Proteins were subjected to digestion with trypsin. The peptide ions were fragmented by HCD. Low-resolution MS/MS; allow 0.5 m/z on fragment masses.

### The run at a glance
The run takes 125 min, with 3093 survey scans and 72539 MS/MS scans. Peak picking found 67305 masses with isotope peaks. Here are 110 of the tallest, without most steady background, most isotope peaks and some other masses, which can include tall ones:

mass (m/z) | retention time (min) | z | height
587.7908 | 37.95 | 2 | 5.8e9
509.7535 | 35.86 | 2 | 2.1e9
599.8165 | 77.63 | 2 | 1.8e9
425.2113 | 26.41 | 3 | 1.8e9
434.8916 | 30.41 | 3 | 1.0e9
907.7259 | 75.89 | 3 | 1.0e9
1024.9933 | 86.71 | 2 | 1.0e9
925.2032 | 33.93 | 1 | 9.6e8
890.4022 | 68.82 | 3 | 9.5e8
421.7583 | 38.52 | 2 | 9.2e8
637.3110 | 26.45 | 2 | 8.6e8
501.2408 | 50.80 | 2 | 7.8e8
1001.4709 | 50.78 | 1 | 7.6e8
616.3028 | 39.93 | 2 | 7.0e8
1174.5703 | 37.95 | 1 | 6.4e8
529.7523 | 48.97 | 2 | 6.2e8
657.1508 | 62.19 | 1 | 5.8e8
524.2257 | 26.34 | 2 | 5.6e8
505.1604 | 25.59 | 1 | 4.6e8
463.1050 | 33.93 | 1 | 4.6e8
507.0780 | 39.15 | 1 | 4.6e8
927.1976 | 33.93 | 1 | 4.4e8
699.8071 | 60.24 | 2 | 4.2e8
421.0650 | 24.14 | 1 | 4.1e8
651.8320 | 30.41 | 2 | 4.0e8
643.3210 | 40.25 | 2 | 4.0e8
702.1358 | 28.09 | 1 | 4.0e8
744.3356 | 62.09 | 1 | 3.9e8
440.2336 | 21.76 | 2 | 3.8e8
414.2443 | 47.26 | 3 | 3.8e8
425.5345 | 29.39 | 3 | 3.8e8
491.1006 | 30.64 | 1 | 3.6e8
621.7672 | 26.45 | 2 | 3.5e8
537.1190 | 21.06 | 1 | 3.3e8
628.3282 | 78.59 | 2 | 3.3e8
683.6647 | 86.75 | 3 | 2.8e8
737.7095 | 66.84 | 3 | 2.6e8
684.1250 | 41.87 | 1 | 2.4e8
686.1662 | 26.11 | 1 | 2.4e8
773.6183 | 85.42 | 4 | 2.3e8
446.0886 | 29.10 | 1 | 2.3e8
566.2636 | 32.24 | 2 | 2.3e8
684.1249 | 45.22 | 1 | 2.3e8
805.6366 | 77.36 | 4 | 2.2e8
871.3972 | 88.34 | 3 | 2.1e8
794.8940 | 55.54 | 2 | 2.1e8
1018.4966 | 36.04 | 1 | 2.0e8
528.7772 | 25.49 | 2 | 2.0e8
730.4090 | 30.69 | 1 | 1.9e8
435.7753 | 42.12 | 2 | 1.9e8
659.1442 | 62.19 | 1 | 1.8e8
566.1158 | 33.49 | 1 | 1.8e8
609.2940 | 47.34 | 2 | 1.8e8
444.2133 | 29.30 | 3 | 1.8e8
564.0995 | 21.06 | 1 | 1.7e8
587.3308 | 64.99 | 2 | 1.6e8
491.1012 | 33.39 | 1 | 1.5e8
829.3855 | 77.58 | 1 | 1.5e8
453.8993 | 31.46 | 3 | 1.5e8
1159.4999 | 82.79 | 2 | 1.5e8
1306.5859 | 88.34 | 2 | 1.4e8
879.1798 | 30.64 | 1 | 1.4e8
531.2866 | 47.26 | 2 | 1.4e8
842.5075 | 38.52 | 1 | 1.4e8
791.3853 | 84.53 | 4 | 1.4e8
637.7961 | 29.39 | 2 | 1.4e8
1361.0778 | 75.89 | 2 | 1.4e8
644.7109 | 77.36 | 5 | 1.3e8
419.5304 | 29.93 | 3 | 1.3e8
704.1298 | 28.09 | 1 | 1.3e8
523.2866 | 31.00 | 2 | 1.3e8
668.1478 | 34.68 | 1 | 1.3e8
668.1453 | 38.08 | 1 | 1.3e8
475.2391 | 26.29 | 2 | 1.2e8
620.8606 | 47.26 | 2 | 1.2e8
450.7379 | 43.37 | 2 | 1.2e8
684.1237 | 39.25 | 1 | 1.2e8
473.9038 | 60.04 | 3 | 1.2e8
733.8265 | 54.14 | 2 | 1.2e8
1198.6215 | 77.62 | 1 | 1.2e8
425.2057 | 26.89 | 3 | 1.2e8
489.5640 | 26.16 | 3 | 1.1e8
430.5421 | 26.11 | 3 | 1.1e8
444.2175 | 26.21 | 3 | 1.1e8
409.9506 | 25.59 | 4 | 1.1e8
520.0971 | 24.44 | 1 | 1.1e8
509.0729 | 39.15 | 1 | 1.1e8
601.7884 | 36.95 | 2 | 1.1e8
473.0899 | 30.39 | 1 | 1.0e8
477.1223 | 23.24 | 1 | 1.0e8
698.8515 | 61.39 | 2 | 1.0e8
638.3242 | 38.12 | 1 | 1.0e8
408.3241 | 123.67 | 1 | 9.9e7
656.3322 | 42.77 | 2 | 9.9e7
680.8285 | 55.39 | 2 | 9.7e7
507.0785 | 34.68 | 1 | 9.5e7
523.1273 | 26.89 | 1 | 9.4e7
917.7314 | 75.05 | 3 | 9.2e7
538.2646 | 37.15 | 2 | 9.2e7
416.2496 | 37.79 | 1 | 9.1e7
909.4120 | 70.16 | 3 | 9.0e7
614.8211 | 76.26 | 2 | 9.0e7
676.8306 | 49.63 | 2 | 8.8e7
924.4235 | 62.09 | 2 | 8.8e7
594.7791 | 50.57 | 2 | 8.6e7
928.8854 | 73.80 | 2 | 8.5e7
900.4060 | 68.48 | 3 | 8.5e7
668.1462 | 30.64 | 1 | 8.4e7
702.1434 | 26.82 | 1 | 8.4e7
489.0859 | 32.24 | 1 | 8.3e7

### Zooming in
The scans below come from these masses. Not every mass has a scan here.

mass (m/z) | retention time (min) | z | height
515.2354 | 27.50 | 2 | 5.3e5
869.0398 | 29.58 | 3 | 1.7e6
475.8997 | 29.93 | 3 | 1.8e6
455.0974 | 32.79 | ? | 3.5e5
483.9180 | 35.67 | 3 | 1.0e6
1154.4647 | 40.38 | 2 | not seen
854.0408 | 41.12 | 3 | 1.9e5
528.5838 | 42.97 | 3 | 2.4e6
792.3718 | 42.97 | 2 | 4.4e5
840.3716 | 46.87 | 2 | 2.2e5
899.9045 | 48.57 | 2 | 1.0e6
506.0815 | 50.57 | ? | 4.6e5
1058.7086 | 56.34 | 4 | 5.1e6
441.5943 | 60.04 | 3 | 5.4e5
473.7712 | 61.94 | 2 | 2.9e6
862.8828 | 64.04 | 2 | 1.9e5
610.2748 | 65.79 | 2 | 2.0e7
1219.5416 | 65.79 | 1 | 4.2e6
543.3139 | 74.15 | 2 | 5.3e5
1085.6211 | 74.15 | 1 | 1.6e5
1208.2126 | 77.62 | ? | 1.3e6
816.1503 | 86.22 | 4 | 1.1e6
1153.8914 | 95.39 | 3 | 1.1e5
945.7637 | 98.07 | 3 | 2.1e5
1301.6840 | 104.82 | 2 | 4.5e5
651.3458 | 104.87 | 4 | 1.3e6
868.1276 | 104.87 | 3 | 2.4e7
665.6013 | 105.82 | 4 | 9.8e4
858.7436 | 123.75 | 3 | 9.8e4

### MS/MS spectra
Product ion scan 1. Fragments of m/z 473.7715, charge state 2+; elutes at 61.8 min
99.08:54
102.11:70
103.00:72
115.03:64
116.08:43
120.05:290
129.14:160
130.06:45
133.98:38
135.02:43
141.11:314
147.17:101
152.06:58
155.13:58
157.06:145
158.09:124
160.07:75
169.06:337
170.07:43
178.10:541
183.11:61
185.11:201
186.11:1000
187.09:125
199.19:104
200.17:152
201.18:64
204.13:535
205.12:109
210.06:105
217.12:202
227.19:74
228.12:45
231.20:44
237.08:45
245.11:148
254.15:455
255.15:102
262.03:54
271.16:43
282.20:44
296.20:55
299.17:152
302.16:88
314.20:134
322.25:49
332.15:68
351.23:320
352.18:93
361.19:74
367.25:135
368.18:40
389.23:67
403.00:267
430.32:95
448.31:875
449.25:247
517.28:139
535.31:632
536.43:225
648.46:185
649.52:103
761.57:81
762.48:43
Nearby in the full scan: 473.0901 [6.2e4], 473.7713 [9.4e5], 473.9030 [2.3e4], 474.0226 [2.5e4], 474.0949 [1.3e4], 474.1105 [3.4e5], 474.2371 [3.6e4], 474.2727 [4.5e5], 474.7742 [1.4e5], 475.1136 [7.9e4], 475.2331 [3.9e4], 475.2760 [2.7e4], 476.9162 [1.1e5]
Peak assignments: 120.05 [imm F], 129.14 [y1-H2O], 147.17 [y1], 169.06 [b2-NH3], 186.11 [b2], 204.13 [y2], 271.16 [a3], 282.20 [b3-NH3], 299.17 [b3], 351.23 [y3], 352.18 [y3+i], 448.31 [y4], 449.25 [y4+i], 517.28 [y5-H2O], 535.31 [y5], 536.43 [y5+i], 648.46 [y6], 649.52 [y6+i], 761.57 [y7], 762.48 [y7+i]
First choice: ANLLSPFGK (0.99)

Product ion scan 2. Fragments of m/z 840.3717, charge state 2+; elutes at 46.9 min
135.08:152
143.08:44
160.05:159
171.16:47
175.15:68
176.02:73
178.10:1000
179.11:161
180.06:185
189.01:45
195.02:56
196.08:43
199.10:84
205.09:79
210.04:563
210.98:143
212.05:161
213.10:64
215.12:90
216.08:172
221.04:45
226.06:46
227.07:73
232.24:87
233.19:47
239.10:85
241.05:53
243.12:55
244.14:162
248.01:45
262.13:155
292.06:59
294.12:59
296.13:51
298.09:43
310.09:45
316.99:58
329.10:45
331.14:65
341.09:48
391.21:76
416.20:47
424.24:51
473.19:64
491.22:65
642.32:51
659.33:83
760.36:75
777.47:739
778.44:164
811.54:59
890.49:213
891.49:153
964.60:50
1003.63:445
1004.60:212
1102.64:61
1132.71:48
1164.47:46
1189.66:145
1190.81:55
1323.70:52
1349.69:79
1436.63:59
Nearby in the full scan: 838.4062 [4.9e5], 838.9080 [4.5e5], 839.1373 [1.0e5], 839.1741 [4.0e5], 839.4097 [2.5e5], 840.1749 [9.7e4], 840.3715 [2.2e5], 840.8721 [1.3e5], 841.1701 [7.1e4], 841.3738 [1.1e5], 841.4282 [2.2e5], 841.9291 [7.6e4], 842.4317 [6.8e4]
Peak assignments: 175.15 [y1], 216.08 [a2], 226.06 [b2-H2O], 244.14 [b2], 262.13 [y2], 331.14 [b3], 391.21 [y3], 473.19 [b4-H2O], 491.22 [b4], 659.33 [b6-H2O], 760.36 [y6-NH3], 777.47 [y6], 778.44 [y6+i], 890.49 [y7], 891.49 [y7+i], 1003.63 [y8], 1004.60 [y8+i], 1102.64 [y9], 1189.66 [y10], 1190.81 [y10+i], 1349.69 [y11], 1436.63 [y12]
First choice: (cam)-GESC(cam)SVLLPC(cam)EESR (0.70); GE(cam)SC(cam)SVLLPC(cam)EESR (0.15)
Too few site-determining ions to place the modification firmly.

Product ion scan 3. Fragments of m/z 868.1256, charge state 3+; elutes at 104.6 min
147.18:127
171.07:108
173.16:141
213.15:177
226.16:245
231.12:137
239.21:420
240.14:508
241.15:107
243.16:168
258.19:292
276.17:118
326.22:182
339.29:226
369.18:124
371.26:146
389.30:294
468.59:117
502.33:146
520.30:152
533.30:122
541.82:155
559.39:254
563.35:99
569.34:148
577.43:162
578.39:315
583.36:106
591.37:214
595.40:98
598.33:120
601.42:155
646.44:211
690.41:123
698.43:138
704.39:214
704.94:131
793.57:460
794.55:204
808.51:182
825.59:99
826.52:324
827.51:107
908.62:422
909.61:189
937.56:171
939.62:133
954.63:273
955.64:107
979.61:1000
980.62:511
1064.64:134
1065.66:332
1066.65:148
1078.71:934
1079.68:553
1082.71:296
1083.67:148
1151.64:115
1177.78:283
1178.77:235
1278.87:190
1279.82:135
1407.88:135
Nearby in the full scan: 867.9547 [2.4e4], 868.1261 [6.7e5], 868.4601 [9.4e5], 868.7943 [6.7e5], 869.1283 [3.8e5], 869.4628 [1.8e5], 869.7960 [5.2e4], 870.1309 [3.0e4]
Peak assignments: 147.18 [y1], 239.21 [b2-H2O], 276.17 [y2], 389.30 [y3], 502.33 [y4], 541.82 [b9²⁺], 559.39 [y5], 577.43 [b5-H2O], 578.39 [b5-NH3], 595.40 [b5], 646.44 [y6], 704.39 [y13²⁺ or b12-H2O²⁺], 793.57 [y7], 794.55 [y7+i], 808.51 [b7-NH3], 825.59 [b7], 908.62 [y8], 909.61 [y8+i], 937.56 [b8-NH3], 954.63 [b8], 955.64 [b8+i], 979.61 [y9], 980.62 [y9+i], 1064.64 [b9-H2O], 1065.66 [b9-NH3], 1066.65 [b9-NH3+i], 1078.71 [y10], 1079.68 [y10+i], 1082.71 [b9], 1083.67 [b9+i], 1177.78 [y11], 1278.87 [y12], 1279.82 [y12+i], 1407.88 [y13]
First choice: QKPQITEEQLETVVADFSGLLEK (0.99)

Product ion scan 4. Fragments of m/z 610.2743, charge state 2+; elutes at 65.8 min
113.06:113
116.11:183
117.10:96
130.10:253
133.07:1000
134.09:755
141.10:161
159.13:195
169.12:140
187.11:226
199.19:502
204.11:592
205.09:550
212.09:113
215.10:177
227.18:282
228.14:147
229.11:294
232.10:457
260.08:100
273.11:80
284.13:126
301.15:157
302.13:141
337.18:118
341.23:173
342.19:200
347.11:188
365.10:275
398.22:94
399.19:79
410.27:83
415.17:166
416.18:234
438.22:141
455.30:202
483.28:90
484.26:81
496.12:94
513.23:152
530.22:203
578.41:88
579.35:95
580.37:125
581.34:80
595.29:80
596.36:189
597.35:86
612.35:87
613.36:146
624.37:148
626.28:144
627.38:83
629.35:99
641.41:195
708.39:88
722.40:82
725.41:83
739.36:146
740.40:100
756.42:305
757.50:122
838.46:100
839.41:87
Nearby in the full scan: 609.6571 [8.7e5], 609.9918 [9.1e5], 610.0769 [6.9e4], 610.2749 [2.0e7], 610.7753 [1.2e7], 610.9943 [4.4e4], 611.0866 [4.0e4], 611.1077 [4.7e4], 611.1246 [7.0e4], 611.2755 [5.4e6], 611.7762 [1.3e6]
Peak assignments: 116.11 [y1-H2O], 134.09 [y1], 159.13 [imm W], 187.11 [y2-H2O], 199.19 [a2], 227.18 [b2], 341.23 [b3], 347.11 [y3-H2O], 365.10 [y3], 438.22 [b4-NH3], 455.30 [b4], 579.35 [y5], 624.37 [b5-NH3], 641.41 [b5], 739.36 [b6-NH3], 756.42 [b6], 757.50 [b6+i], 838.46 [b7-NH3]
First choice: LLNNWDVC(cam)AD (0.99)

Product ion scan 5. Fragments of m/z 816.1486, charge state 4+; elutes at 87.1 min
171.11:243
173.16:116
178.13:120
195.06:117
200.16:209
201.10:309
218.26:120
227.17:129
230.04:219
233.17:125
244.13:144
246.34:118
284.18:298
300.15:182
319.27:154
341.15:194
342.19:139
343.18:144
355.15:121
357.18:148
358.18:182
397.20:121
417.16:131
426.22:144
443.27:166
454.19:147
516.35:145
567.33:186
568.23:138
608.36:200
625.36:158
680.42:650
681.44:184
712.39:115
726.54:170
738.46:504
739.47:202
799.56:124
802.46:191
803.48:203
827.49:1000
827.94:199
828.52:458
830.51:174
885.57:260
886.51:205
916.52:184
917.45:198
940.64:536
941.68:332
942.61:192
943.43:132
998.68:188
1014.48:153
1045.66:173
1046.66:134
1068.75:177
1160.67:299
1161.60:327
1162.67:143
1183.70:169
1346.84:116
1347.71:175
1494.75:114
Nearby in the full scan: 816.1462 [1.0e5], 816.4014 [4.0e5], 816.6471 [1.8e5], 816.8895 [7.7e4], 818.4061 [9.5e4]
Peak assignments: nothing assigned
First choice: unassigned

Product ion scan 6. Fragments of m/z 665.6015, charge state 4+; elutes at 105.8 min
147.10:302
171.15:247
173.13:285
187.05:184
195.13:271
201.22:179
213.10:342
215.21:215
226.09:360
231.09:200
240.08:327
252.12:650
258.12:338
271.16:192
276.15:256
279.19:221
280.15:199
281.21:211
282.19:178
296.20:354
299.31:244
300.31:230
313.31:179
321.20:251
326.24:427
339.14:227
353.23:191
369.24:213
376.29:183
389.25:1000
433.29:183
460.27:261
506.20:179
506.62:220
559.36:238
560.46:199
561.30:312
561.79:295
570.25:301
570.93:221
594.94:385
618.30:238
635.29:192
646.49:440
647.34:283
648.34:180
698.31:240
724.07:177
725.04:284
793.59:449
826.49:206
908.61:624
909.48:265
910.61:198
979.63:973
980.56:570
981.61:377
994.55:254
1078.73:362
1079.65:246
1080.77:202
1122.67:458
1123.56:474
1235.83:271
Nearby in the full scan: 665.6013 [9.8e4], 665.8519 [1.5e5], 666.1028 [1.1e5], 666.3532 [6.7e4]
Peak assignments: 147.10 [y1], 276.15 [y2], 389.25 [y3], 506.62 [b8²⁺], 559.36 [y5], 570.25 [b9²⁺], 646.49 [y6], 793.59 [y7], 908.61 [y8], 909.48 [y8+i], 979.63 [y9], 980.56 [y9+i], 994.55 [b8-NH3], 1078.73 [y10], 1122.67 [b9-NH3]
First choice: (cam)-QKPQITEEQLETVVADFSGLLEK (0.30); QKPQITEE(cam)QLETVVADFSGLLEK (0.15); QKPQITE(cam)EQLETVVADFSGLLEK (0.15); QK(cam)PQITEEQLETVVADFSGLLEK (0.15); another sequence or form (0.25)
Too few site-determining ions to place the modification firmly.

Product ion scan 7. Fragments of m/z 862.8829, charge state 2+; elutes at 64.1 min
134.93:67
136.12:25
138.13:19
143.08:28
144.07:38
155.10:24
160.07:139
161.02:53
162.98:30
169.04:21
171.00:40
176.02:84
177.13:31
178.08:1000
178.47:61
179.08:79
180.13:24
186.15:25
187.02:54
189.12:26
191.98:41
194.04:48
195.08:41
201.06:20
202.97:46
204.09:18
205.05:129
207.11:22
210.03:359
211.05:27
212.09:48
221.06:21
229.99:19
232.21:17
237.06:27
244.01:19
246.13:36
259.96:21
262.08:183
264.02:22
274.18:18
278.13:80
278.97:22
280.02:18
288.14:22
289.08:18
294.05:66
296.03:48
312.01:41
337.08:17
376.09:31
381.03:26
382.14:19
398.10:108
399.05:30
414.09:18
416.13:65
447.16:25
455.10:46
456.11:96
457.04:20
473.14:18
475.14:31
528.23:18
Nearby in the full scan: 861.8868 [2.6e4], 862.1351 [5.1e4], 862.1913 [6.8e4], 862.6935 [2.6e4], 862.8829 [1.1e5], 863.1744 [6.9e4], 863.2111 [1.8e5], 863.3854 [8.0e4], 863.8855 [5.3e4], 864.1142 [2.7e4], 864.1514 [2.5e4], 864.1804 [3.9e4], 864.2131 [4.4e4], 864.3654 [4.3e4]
Peak assignments: 262.08 [b2], 376.09 [b3], 475.14 [b4]
First choice: TC(cam)NVC(cam)NSGGGSLATDLV (0.50); another sequence or form (0.50)

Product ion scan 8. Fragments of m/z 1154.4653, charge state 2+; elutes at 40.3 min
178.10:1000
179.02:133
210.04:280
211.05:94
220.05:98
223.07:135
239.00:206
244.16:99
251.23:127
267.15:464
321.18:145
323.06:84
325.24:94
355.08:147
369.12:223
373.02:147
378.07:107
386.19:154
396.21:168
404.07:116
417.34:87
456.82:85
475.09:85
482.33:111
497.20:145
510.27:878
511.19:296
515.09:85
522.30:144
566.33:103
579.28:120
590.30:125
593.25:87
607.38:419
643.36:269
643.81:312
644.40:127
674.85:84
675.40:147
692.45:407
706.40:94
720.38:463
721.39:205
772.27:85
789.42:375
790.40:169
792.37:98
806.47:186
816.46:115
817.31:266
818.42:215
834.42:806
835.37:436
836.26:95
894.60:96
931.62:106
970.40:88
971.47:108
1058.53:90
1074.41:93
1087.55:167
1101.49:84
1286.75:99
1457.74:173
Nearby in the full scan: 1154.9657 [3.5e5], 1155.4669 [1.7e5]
Peak assignments: 220.05 [y2], 267.15 [b2], 396.21 [b3], 482.33 [a4], 510.27 [b4], 511.19 [b4+i], 579.28 [a5], 590.30 [b5-NH3], 607.38 [b5], 692.45 [a6], 720.38 [b6], 721.39 [b6+i], 806.47 [a7], 816.46 [b7-H2O], 817.31 [b7-NH3], 834.42 [b7], 835.37 [b7+i], 931.62 [b8], 970.40 [b9-H2O], 971.47 [b9-NH3], 1087.55 [b10]
First choice: HEENPINPGVDQC(cam)C(cam)TSSYSN (0.99)

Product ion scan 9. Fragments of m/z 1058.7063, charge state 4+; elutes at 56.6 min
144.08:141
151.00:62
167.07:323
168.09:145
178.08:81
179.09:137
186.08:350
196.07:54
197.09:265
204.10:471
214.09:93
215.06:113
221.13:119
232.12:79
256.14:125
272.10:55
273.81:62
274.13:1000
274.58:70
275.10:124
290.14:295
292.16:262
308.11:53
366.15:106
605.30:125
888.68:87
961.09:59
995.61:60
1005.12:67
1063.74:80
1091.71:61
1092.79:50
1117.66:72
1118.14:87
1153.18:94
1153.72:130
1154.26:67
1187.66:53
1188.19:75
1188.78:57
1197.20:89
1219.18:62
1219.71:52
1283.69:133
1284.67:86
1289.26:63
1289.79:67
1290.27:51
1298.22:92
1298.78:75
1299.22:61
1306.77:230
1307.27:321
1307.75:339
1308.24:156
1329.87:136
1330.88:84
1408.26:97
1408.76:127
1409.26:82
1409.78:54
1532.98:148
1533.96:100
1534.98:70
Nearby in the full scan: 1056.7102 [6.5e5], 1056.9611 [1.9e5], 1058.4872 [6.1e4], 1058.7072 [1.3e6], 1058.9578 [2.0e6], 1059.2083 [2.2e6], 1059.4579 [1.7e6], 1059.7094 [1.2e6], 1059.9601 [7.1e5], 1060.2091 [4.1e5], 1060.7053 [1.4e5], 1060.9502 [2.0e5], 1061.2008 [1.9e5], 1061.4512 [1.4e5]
Peak assignments: nothing assigned
First choice: unidentified

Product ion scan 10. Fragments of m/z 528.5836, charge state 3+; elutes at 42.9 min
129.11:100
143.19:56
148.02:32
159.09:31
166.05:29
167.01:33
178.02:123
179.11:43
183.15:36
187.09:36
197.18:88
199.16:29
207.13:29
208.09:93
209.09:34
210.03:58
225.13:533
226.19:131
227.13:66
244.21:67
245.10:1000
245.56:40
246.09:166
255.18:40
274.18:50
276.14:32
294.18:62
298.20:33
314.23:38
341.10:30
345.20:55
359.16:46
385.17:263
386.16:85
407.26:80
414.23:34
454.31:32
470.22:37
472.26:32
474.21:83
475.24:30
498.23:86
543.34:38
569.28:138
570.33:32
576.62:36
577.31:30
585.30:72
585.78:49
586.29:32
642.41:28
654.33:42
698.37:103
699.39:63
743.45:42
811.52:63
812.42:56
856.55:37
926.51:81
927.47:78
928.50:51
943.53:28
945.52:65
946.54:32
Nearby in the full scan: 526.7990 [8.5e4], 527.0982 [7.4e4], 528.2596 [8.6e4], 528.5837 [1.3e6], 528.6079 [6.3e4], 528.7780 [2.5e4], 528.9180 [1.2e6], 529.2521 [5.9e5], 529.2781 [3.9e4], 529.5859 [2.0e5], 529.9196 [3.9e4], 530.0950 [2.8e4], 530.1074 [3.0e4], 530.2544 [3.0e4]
Peak assignments: 148.02 [y1], 197.18 [a2], 207.13 [b2-H2O], 208.09 [b2-NH3], 225.13 [b2], 245.10 [y2], 385.17 [b3], 386.16 [b3+i], 498.23 [b4], 569.28 [b5], 570.33 [b5+i], 585.30 [b10²⁺], 698.37 [b6], 811.52 [b7], 926.51 [b8]
First choice: SHC(cam)IAEIDKDAVPE (0.99)

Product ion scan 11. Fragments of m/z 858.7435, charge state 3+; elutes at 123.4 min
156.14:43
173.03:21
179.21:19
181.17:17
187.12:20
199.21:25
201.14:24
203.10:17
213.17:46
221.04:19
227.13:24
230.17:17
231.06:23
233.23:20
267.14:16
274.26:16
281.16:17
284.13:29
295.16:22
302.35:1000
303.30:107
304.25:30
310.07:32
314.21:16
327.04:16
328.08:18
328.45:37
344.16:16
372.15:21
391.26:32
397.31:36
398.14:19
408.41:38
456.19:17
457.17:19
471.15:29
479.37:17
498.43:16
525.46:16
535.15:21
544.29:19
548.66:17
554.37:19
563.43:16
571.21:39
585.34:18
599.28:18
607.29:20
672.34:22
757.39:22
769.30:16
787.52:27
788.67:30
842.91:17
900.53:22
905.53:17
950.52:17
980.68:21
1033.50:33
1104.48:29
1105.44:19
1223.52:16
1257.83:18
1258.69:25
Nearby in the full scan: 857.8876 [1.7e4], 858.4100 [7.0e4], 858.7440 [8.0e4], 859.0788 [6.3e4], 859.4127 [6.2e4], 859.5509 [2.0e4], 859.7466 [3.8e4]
Peak assignments: 201.14 [b2], 302.35 [b7²⁺], 372.15 [b5], 408.41 [y7²⁺], 900.53 [b10], 1258.69 [b13]
First choice: LSGGGAC(cam)APESRDINMAATPNNTLR selected as M+1 (0.50); another sequence or form (0.50)

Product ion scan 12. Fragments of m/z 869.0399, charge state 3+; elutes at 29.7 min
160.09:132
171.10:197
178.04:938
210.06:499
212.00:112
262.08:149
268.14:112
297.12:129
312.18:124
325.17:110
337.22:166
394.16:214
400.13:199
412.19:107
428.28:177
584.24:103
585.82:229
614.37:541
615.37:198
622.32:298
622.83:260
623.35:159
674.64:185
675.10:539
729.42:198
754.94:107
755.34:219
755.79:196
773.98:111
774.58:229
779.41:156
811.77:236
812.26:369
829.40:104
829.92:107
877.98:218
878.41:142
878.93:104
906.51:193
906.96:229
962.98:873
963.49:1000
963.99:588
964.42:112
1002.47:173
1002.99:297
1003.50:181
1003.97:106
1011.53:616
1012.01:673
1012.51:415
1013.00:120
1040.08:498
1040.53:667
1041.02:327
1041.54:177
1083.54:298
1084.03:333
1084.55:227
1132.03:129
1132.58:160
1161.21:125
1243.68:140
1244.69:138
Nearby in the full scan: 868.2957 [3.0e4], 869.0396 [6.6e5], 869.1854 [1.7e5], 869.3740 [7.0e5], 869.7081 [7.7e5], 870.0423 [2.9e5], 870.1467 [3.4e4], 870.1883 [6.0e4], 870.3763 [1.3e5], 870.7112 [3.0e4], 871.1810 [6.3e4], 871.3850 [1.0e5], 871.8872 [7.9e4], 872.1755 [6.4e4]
Peak assignments: 268.14 [b3-H2O], 312.18 [y3-NH3], 325.17 [b4-H2O], 412.19 [a5], 428.28 [y4], 584.24 [b7], 585.82 [y17³⁺], 614.37 [y6], 615.37 [y6+i], 622.32 [y12²⁺], 675.10 [y20³⁺], 729.42 [y7], 755.34 [y23³⁺], 829.40 [y16²⁺], 877.98 [y17²⁺], 906.51 [y18²⁺], 962.98 [y19²⁺], 1011.53 [y20²⁺], 1040.08 [y21²⁺], 1083.54 [y22²⁺], 1132.03 [y23²⁺], 1243.68 [y12], 1244.69 [y12+i]
First choice: GDP(ox)GPSGPP(ox)GPP(ox)GEDGERGDDGEVGPR (0.40); another sequence or form (0.60)

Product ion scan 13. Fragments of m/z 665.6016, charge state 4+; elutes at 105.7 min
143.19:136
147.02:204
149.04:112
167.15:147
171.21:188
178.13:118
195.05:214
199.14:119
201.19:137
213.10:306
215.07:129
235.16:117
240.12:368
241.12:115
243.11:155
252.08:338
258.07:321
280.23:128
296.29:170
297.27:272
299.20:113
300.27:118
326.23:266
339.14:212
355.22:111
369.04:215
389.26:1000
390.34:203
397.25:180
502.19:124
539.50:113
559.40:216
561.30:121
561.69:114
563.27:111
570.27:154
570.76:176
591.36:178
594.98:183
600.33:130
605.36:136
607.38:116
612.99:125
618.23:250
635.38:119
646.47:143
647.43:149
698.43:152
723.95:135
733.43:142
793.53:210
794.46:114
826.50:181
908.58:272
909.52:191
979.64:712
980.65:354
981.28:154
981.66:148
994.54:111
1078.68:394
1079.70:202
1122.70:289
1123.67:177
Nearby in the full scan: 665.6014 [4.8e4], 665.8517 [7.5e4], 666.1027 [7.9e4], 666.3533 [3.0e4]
Peak assignments: 252.08 [y4²⁺], 280.23 [y5²⁺], 296.29 [b2-H2O], 297.27 [b2-NH3], 389.26 [y3], 390.34 [y3+i], 397.25 [y7²⁺], 559.40 [y5], 635.38 [b5-NH3], 646.47 [y6], 793.53 [y7], 794.46 [y7+i], 908.58 [y8], 909.52 [y8+i], 979.64 [y9], 980.65 [y9+i], 994.54 [b8-NH3], 1078.68 [y10]
First choice: (cam)-QKPQITEEQLETVVADFSGLLEK (0.45); QK(cam)PQITEEQLETVVADFSGLLEK (0.10); another sequence or form (0.45)
Too few site-determining ions to place the modification firmly.

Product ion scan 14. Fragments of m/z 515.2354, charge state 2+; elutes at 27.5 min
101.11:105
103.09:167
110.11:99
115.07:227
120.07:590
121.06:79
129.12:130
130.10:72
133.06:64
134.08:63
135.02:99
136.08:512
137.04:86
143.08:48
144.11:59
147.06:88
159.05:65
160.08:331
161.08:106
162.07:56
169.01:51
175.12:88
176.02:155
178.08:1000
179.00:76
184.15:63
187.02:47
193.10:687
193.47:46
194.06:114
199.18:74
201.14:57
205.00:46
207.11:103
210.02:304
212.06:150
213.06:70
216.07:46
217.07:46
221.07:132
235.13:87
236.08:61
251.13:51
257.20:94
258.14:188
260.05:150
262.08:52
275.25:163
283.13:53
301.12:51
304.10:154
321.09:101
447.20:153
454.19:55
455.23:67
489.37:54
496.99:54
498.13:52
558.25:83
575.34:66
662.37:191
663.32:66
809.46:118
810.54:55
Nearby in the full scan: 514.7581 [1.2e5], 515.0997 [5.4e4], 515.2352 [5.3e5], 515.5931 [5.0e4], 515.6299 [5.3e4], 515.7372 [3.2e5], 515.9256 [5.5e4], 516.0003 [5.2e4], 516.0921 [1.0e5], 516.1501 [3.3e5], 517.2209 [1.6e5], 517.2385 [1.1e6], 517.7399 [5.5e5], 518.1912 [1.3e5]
Peak assignments: 120.07 [imm F], 129.12 [y1-H2O], 136.08 [imm Y], 147.06 [y1], 193.10 [a2], 221.07 [b2], 257.20 [y2-H2O], 258.14 [y2-NH3], 275.25 [y2], 447.20 [y4], 455.23 [b4], 575.34 [y5], 662.37 [y6], 663.32 [y6+i], 809.46 [y7], 810.54 [y7+i]
First choice: GYFSQGDQK (0.99)

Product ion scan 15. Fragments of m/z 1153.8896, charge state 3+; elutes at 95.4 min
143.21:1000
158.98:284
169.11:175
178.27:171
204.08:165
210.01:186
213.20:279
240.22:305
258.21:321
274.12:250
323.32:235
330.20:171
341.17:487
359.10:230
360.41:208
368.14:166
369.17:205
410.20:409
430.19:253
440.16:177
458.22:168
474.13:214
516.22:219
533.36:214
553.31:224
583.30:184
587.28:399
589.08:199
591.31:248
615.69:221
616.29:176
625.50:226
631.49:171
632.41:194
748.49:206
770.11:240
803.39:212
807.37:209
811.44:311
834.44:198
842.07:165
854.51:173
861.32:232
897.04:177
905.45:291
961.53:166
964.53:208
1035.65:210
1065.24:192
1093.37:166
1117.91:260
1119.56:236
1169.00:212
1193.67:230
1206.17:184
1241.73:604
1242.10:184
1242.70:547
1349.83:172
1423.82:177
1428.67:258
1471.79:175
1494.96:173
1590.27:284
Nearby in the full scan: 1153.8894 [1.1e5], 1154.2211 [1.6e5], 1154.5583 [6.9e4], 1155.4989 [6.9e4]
Peak assignments: 143.21 [a1], 158.98 [imm W], 240.22 [b2-H2O], 258.21 [b2], 341.17 [y3-H2O or b3-H2O], 359.10 [b3 or y3], 516.22 [y5-NH3], 533.36 [y5], 587.28 [b5], 803.39 [b7], 834.44 [y7], 1494.96 [y27²⁺]
First choice: (cam)-LSTIDESGSILSDISFDKTDESLDWDSSLVK (0.35); another sequence or form (0.65)

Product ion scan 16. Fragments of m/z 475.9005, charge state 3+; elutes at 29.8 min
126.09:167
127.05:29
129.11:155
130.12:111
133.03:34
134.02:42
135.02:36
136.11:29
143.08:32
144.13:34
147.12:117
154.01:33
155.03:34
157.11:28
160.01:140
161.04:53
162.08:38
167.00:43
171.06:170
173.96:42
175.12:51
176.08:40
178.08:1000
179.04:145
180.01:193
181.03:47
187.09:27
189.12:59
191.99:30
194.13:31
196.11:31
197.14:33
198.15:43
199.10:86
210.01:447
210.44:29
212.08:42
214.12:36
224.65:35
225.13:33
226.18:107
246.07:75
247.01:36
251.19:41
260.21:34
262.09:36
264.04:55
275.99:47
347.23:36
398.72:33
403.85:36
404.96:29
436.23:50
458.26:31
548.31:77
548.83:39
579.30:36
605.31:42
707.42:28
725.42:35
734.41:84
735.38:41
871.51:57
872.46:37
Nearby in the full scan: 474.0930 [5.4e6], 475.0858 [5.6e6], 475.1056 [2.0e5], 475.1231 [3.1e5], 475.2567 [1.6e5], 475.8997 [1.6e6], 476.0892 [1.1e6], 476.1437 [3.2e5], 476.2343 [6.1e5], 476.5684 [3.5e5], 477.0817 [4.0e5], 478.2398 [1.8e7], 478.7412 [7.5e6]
Peak assignments: 129.11 [y1-H2O], 147.12 [y1], 189.12 [a2], 199.10 [b2-H2O], 260.21 [y2], 347.23 [y3], 458.26 [y4-H2O], 734.41 [y6], 735.38 [y6+i], 871.51 [y7], 872.46 [y7+i]
First choice: ESPQLHEEESLK (0.85); another sequence or form (0.15)

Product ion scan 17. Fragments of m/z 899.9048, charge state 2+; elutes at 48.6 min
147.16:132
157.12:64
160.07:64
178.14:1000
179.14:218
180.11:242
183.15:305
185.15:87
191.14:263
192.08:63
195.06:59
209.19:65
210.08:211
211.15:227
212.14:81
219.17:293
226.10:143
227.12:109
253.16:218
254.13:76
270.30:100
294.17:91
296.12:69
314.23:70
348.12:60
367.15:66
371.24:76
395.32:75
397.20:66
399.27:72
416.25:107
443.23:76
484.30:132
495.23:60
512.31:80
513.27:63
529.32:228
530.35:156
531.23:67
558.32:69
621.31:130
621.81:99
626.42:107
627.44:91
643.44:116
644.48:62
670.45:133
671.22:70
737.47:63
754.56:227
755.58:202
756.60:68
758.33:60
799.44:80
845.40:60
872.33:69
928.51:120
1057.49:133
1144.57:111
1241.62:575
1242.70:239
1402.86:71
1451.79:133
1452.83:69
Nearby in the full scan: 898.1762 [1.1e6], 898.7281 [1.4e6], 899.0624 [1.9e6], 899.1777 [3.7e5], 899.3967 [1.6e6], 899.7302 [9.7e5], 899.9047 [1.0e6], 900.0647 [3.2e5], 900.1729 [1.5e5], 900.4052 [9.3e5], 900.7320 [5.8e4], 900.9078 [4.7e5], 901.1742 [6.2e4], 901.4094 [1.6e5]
Peak assignments: 147.16 [y1], 191.14 [a2], 219.17 [b2], 348.12 [b3], 397.20 [y3], 484.30 [y4], 529.32 [y9²⁺], 558.32 [b5], 621.31 [y11²⁺], 670.45 [y6], 799.44 [y7], 928.51 [y8], 1057.49 [y9], 1144.57 [y10], 1241.62 [y11], 1242.70 [y11+i], 1402.86 [b13], 1451.79 [y13], 1452.83 [y13+i]
First choice: FAEPLPSEEEGESYSK (0.99)

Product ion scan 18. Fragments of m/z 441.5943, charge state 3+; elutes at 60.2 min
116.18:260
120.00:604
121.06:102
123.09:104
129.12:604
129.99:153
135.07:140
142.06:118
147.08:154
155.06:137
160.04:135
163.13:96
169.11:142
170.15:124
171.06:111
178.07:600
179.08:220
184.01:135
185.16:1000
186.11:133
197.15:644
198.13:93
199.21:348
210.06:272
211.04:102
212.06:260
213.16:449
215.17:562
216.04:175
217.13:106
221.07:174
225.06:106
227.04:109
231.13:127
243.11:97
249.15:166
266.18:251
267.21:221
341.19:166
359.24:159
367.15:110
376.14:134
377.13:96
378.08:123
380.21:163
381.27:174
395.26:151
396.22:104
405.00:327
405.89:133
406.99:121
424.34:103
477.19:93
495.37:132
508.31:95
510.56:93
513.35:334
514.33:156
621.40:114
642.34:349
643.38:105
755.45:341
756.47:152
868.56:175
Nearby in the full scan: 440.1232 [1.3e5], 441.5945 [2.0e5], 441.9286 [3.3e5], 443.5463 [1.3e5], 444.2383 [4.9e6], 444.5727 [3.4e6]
Peak assignments: 129.12 [y1-H2O], 147.08 [y1], 215.17 [a2 or y5³⁺], 231.13 [y2-NH3], 243.11 [b2], 341.19 [b6²⁺], 359.24 [y3-NH3], 376.14 [y3], 513.35 [y4], 514.33 [y4+i], 642.34 [y5], 643.38 [y5+i], 755.45 [y6], 756.47 [y6+i], 868.56 [y7]
First choice: EILVLLEHQTK (0.99)

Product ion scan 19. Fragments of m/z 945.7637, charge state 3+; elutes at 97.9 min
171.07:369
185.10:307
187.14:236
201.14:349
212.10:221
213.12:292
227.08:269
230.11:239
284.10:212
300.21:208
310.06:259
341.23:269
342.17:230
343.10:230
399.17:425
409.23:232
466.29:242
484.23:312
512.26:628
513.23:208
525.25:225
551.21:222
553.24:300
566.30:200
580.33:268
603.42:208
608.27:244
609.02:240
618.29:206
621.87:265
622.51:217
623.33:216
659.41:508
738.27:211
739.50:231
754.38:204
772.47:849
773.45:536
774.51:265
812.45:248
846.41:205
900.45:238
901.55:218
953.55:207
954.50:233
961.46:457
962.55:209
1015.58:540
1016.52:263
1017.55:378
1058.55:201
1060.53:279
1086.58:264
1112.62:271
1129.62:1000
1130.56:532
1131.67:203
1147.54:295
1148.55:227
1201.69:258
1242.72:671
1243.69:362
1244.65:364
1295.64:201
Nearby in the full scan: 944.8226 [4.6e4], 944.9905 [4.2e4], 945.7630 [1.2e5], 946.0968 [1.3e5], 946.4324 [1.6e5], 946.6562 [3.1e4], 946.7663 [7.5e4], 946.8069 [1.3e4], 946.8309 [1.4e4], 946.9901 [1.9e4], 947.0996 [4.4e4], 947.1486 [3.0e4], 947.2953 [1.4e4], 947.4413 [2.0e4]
Peak assignments: 185.10 [a2], 213.12 [b2], 399.17 [b4], 409.23 [y4], 512.26 [b5], 513.23 [b5+i], 603.42 [y6], 659.41 [b6], 754.38 [b7-H2O], 772.47 [b7], 773.45 [b7+i], 846.41 [y8], 900.45 [b8], 961.46 [y9], 962.55 [y9+i], 1015.58 [b9], 1016.52 [b9+i], 1060.53 [y10], 1112.62 [b10-NH3], 1129.62 [b10], 1130.56 [b10+i], 1147.54 [y11], 1148.55 [y11+i], 1242.72 [b11], 1243.69 [b11+i]
First choice: DPEGLFLQDNIVAEFSVDENGHMSAT (0.99)

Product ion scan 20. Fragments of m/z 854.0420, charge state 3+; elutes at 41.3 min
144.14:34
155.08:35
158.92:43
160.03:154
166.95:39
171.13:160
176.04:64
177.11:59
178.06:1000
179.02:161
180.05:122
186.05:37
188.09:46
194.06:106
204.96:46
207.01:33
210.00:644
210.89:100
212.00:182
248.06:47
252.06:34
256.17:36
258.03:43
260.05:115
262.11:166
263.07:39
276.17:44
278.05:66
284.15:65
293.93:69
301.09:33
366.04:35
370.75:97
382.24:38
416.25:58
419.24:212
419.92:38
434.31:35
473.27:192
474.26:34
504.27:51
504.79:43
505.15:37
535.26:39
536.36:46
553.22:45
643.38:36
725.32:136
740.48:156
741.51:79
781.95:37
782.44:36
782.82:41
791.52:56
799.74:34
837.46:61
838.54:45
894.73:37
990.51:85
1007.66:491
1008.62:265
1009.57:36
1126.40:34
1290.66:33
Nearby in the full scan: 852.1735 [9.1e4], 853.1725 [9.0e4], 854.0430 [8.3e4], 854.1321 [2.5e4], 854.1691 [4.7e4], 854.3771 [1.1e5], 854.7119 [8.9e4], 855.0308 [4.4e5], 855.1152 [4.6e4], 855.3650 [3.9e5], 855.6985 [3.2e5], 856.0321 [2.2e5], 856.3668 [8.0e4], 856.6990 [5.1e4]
Peak assignments: 155.08 [b2-H2O], 370.75 [y7²⁺], 419.24 [y8²⁺], 473.27 [y4], 474.26 [y4+i], 535.26 [b5-H2O], 553.22 [b5], 643.38 [y6], 725.32 [b7], 740.48 [y7], 741.51 [y7+i], 837.46 [y8], 990.51 [y10-NH3], 1007.66 [y10], 1008.62 [y10+i], 1126.40 [b11], 1290.66 [y13]
First choice: GDNHEGDP(ox)GC(cam)AGSP(ox)GLP(ox)GPPGLP(ox)GQR (0.40); another sequence or form (0.60)

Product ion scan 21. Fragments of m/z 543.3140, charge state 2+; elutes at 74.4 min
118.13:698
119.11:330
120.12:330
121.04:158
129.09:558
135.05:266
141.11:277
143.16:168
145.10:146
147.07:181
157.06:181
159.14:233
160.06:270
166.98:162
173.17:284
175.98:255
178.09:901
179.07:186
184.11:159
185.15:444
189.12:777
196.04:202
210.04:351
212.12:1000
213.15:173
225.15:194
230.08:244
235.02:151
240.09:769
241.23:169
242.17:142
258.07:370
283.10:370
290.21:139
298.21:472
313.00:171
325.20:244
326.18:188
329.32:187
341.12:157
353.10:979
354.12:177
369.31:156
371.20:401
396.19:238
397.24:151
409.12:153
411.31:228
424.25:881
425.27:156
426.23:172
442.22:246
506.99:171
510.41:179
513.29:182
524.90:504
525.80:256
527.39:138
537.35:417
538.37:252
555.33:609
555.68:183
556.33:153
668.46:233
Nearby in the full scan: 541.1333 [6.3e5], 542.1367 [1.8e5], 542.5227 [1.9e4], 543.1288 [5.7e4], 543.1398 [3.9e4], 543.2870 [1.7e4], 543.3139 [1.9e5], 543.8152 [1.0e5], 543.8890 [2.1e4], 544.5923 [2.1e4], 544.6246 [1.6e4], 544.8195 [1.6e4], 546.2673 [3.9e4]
Peak assignments: 118.13 [y1], 189.12 [y2], 230.08 [a2], 240.09 [b2-H2O], 258.07 [b2], 290.21 [y3], 353.10 [b3-H2O], 371.20 [b3], 424.25 [b4-H2O], 442.22 [b4], 513.29 [y6-H2O], 537.35 [b5-H2O], 555.33 [b5], 668.46 [b6]
First choice: EQLALIAGTAV (0.99)

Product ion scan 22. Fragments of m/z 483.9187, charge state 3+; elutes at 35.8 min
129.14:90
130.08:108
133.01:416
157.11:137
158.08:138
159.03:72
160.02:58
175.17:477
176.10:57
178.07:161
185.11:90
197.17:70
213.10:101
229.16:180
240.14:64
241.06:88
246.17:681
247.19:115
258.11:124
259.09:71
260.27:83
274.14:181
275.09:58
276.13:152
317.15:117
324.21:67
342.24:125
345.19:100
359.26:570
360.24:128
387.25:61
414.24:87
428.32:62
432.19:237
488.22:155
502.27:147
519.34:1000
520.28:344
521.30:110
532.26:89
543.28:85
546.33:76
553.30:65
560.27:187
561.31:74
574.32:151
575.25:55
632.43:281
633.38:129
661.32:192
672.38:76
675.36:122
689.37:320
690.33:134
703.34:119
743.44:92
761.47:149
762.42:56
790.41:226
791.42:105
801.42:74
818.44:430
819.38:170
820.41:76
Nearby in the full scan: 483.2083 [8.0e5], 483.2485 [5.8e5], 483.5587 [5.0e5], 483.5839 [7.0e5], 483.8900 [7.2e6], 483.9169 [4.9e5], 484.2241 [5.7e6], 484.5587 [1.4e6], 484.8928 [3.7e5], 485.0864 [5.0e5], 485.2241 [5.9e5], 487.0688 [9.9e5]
Peak assignments: 157.11 [y1-H2O], 158.08 [y1-NH3], 175.17 [y1], 229.16 [y2-NH3], 240.14 [b2-H2O], 246.17 [y2], 258.11 [b2], 317.15 [y3], 345.19 [y6²⁺], 414.24 [b3], 432.19 [y4], 543.28 [y5-NH3], 560.27 [y5], 561.31 [y5+i], 672.38 [y6-NH3], 689.37 [y6], 690.33 [y6+i], 743.44 [b6-H2O], 761.47 [b6], 762.42 [b6+i]
First choice: (carb)-TLRSFLEQDAAR (0.80); another sequence or form (0.20)

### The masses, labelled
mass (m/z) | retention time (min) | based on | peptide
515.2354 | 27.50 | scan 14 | GYFSQGDQK
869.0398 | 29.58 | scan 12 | GDP(ox)GPSGPP(ox)GPP(ox)GEDGERGDDGEVGPR (only a guess)
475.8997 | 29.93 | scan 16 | ESPQLHEEESLK
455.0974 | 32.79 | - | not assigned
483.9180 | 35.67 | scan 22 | (carb)-TLRSFLEQDAAR (uncertain)
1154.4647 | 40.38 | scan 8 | HEENPINPGVDQC(cam)C(cam)TSSYSN
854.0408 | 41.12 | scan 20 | GDNHEGDP(ox)GC(cam)AGSP(ox)GLP(ox)GPPGLP(ox)GQR (only a guess)
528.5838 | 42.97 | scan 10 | SHC(cam)IAEIDKDAVPE
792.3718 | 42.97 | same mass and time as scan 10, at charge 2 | SHC(cam)IAEIDKDAVPE
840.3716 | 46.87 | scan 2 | (cam)-GESC(cam)SVLLPC(cam)EESR (site uncertain)
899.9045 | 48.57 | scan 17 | FAEPLPSEEEGESYSK
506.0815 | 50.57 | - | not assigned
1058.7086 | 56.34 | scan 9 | not assigned
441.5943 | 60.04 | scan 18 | EILVLLEHQTK
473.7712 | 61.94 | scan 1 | ANLLSPFGK
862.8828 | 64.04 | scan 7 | TC(cam)NVC(cam)NSGGGSLATDLV (uncertain)
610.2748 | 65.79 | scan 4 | LLNNWDVC(cam)AD
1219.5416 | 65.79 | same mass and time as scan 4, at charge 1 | LLNNWDVC(cam)AD
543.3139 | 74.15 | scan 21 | EQLALIAGTAV
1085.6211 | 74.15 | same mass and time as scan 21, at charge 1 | EQLALIAGTAV
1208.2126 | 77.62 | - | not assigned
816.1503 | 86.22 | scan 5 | not assigned
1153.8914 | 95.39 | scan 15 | (cam)-LSTIDESGSILSDISFDKTDESLDWDSSLVK (only a guess)
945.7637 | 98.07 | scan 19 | DPEGLFLQDNIVAEFSVDENGHMSAT
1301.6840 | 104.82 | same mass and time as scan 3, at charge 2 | QKPQITEEQLETVVADFSGLLEK
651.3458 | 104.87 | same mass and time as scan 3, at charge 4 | QKPQITEEQLETVVADFSGLLEK
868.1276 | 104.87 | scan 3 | QKPQITEEQLETVVADFSGLLEK
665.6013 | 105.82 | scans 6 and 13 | (cam)-QKPQITEEQLETVVADFSGLLEK (only a guess)
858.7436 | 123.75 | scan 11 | LSGGGAC(cam)APESRDINMAATPNNTLR selected as M+1 (uncertain)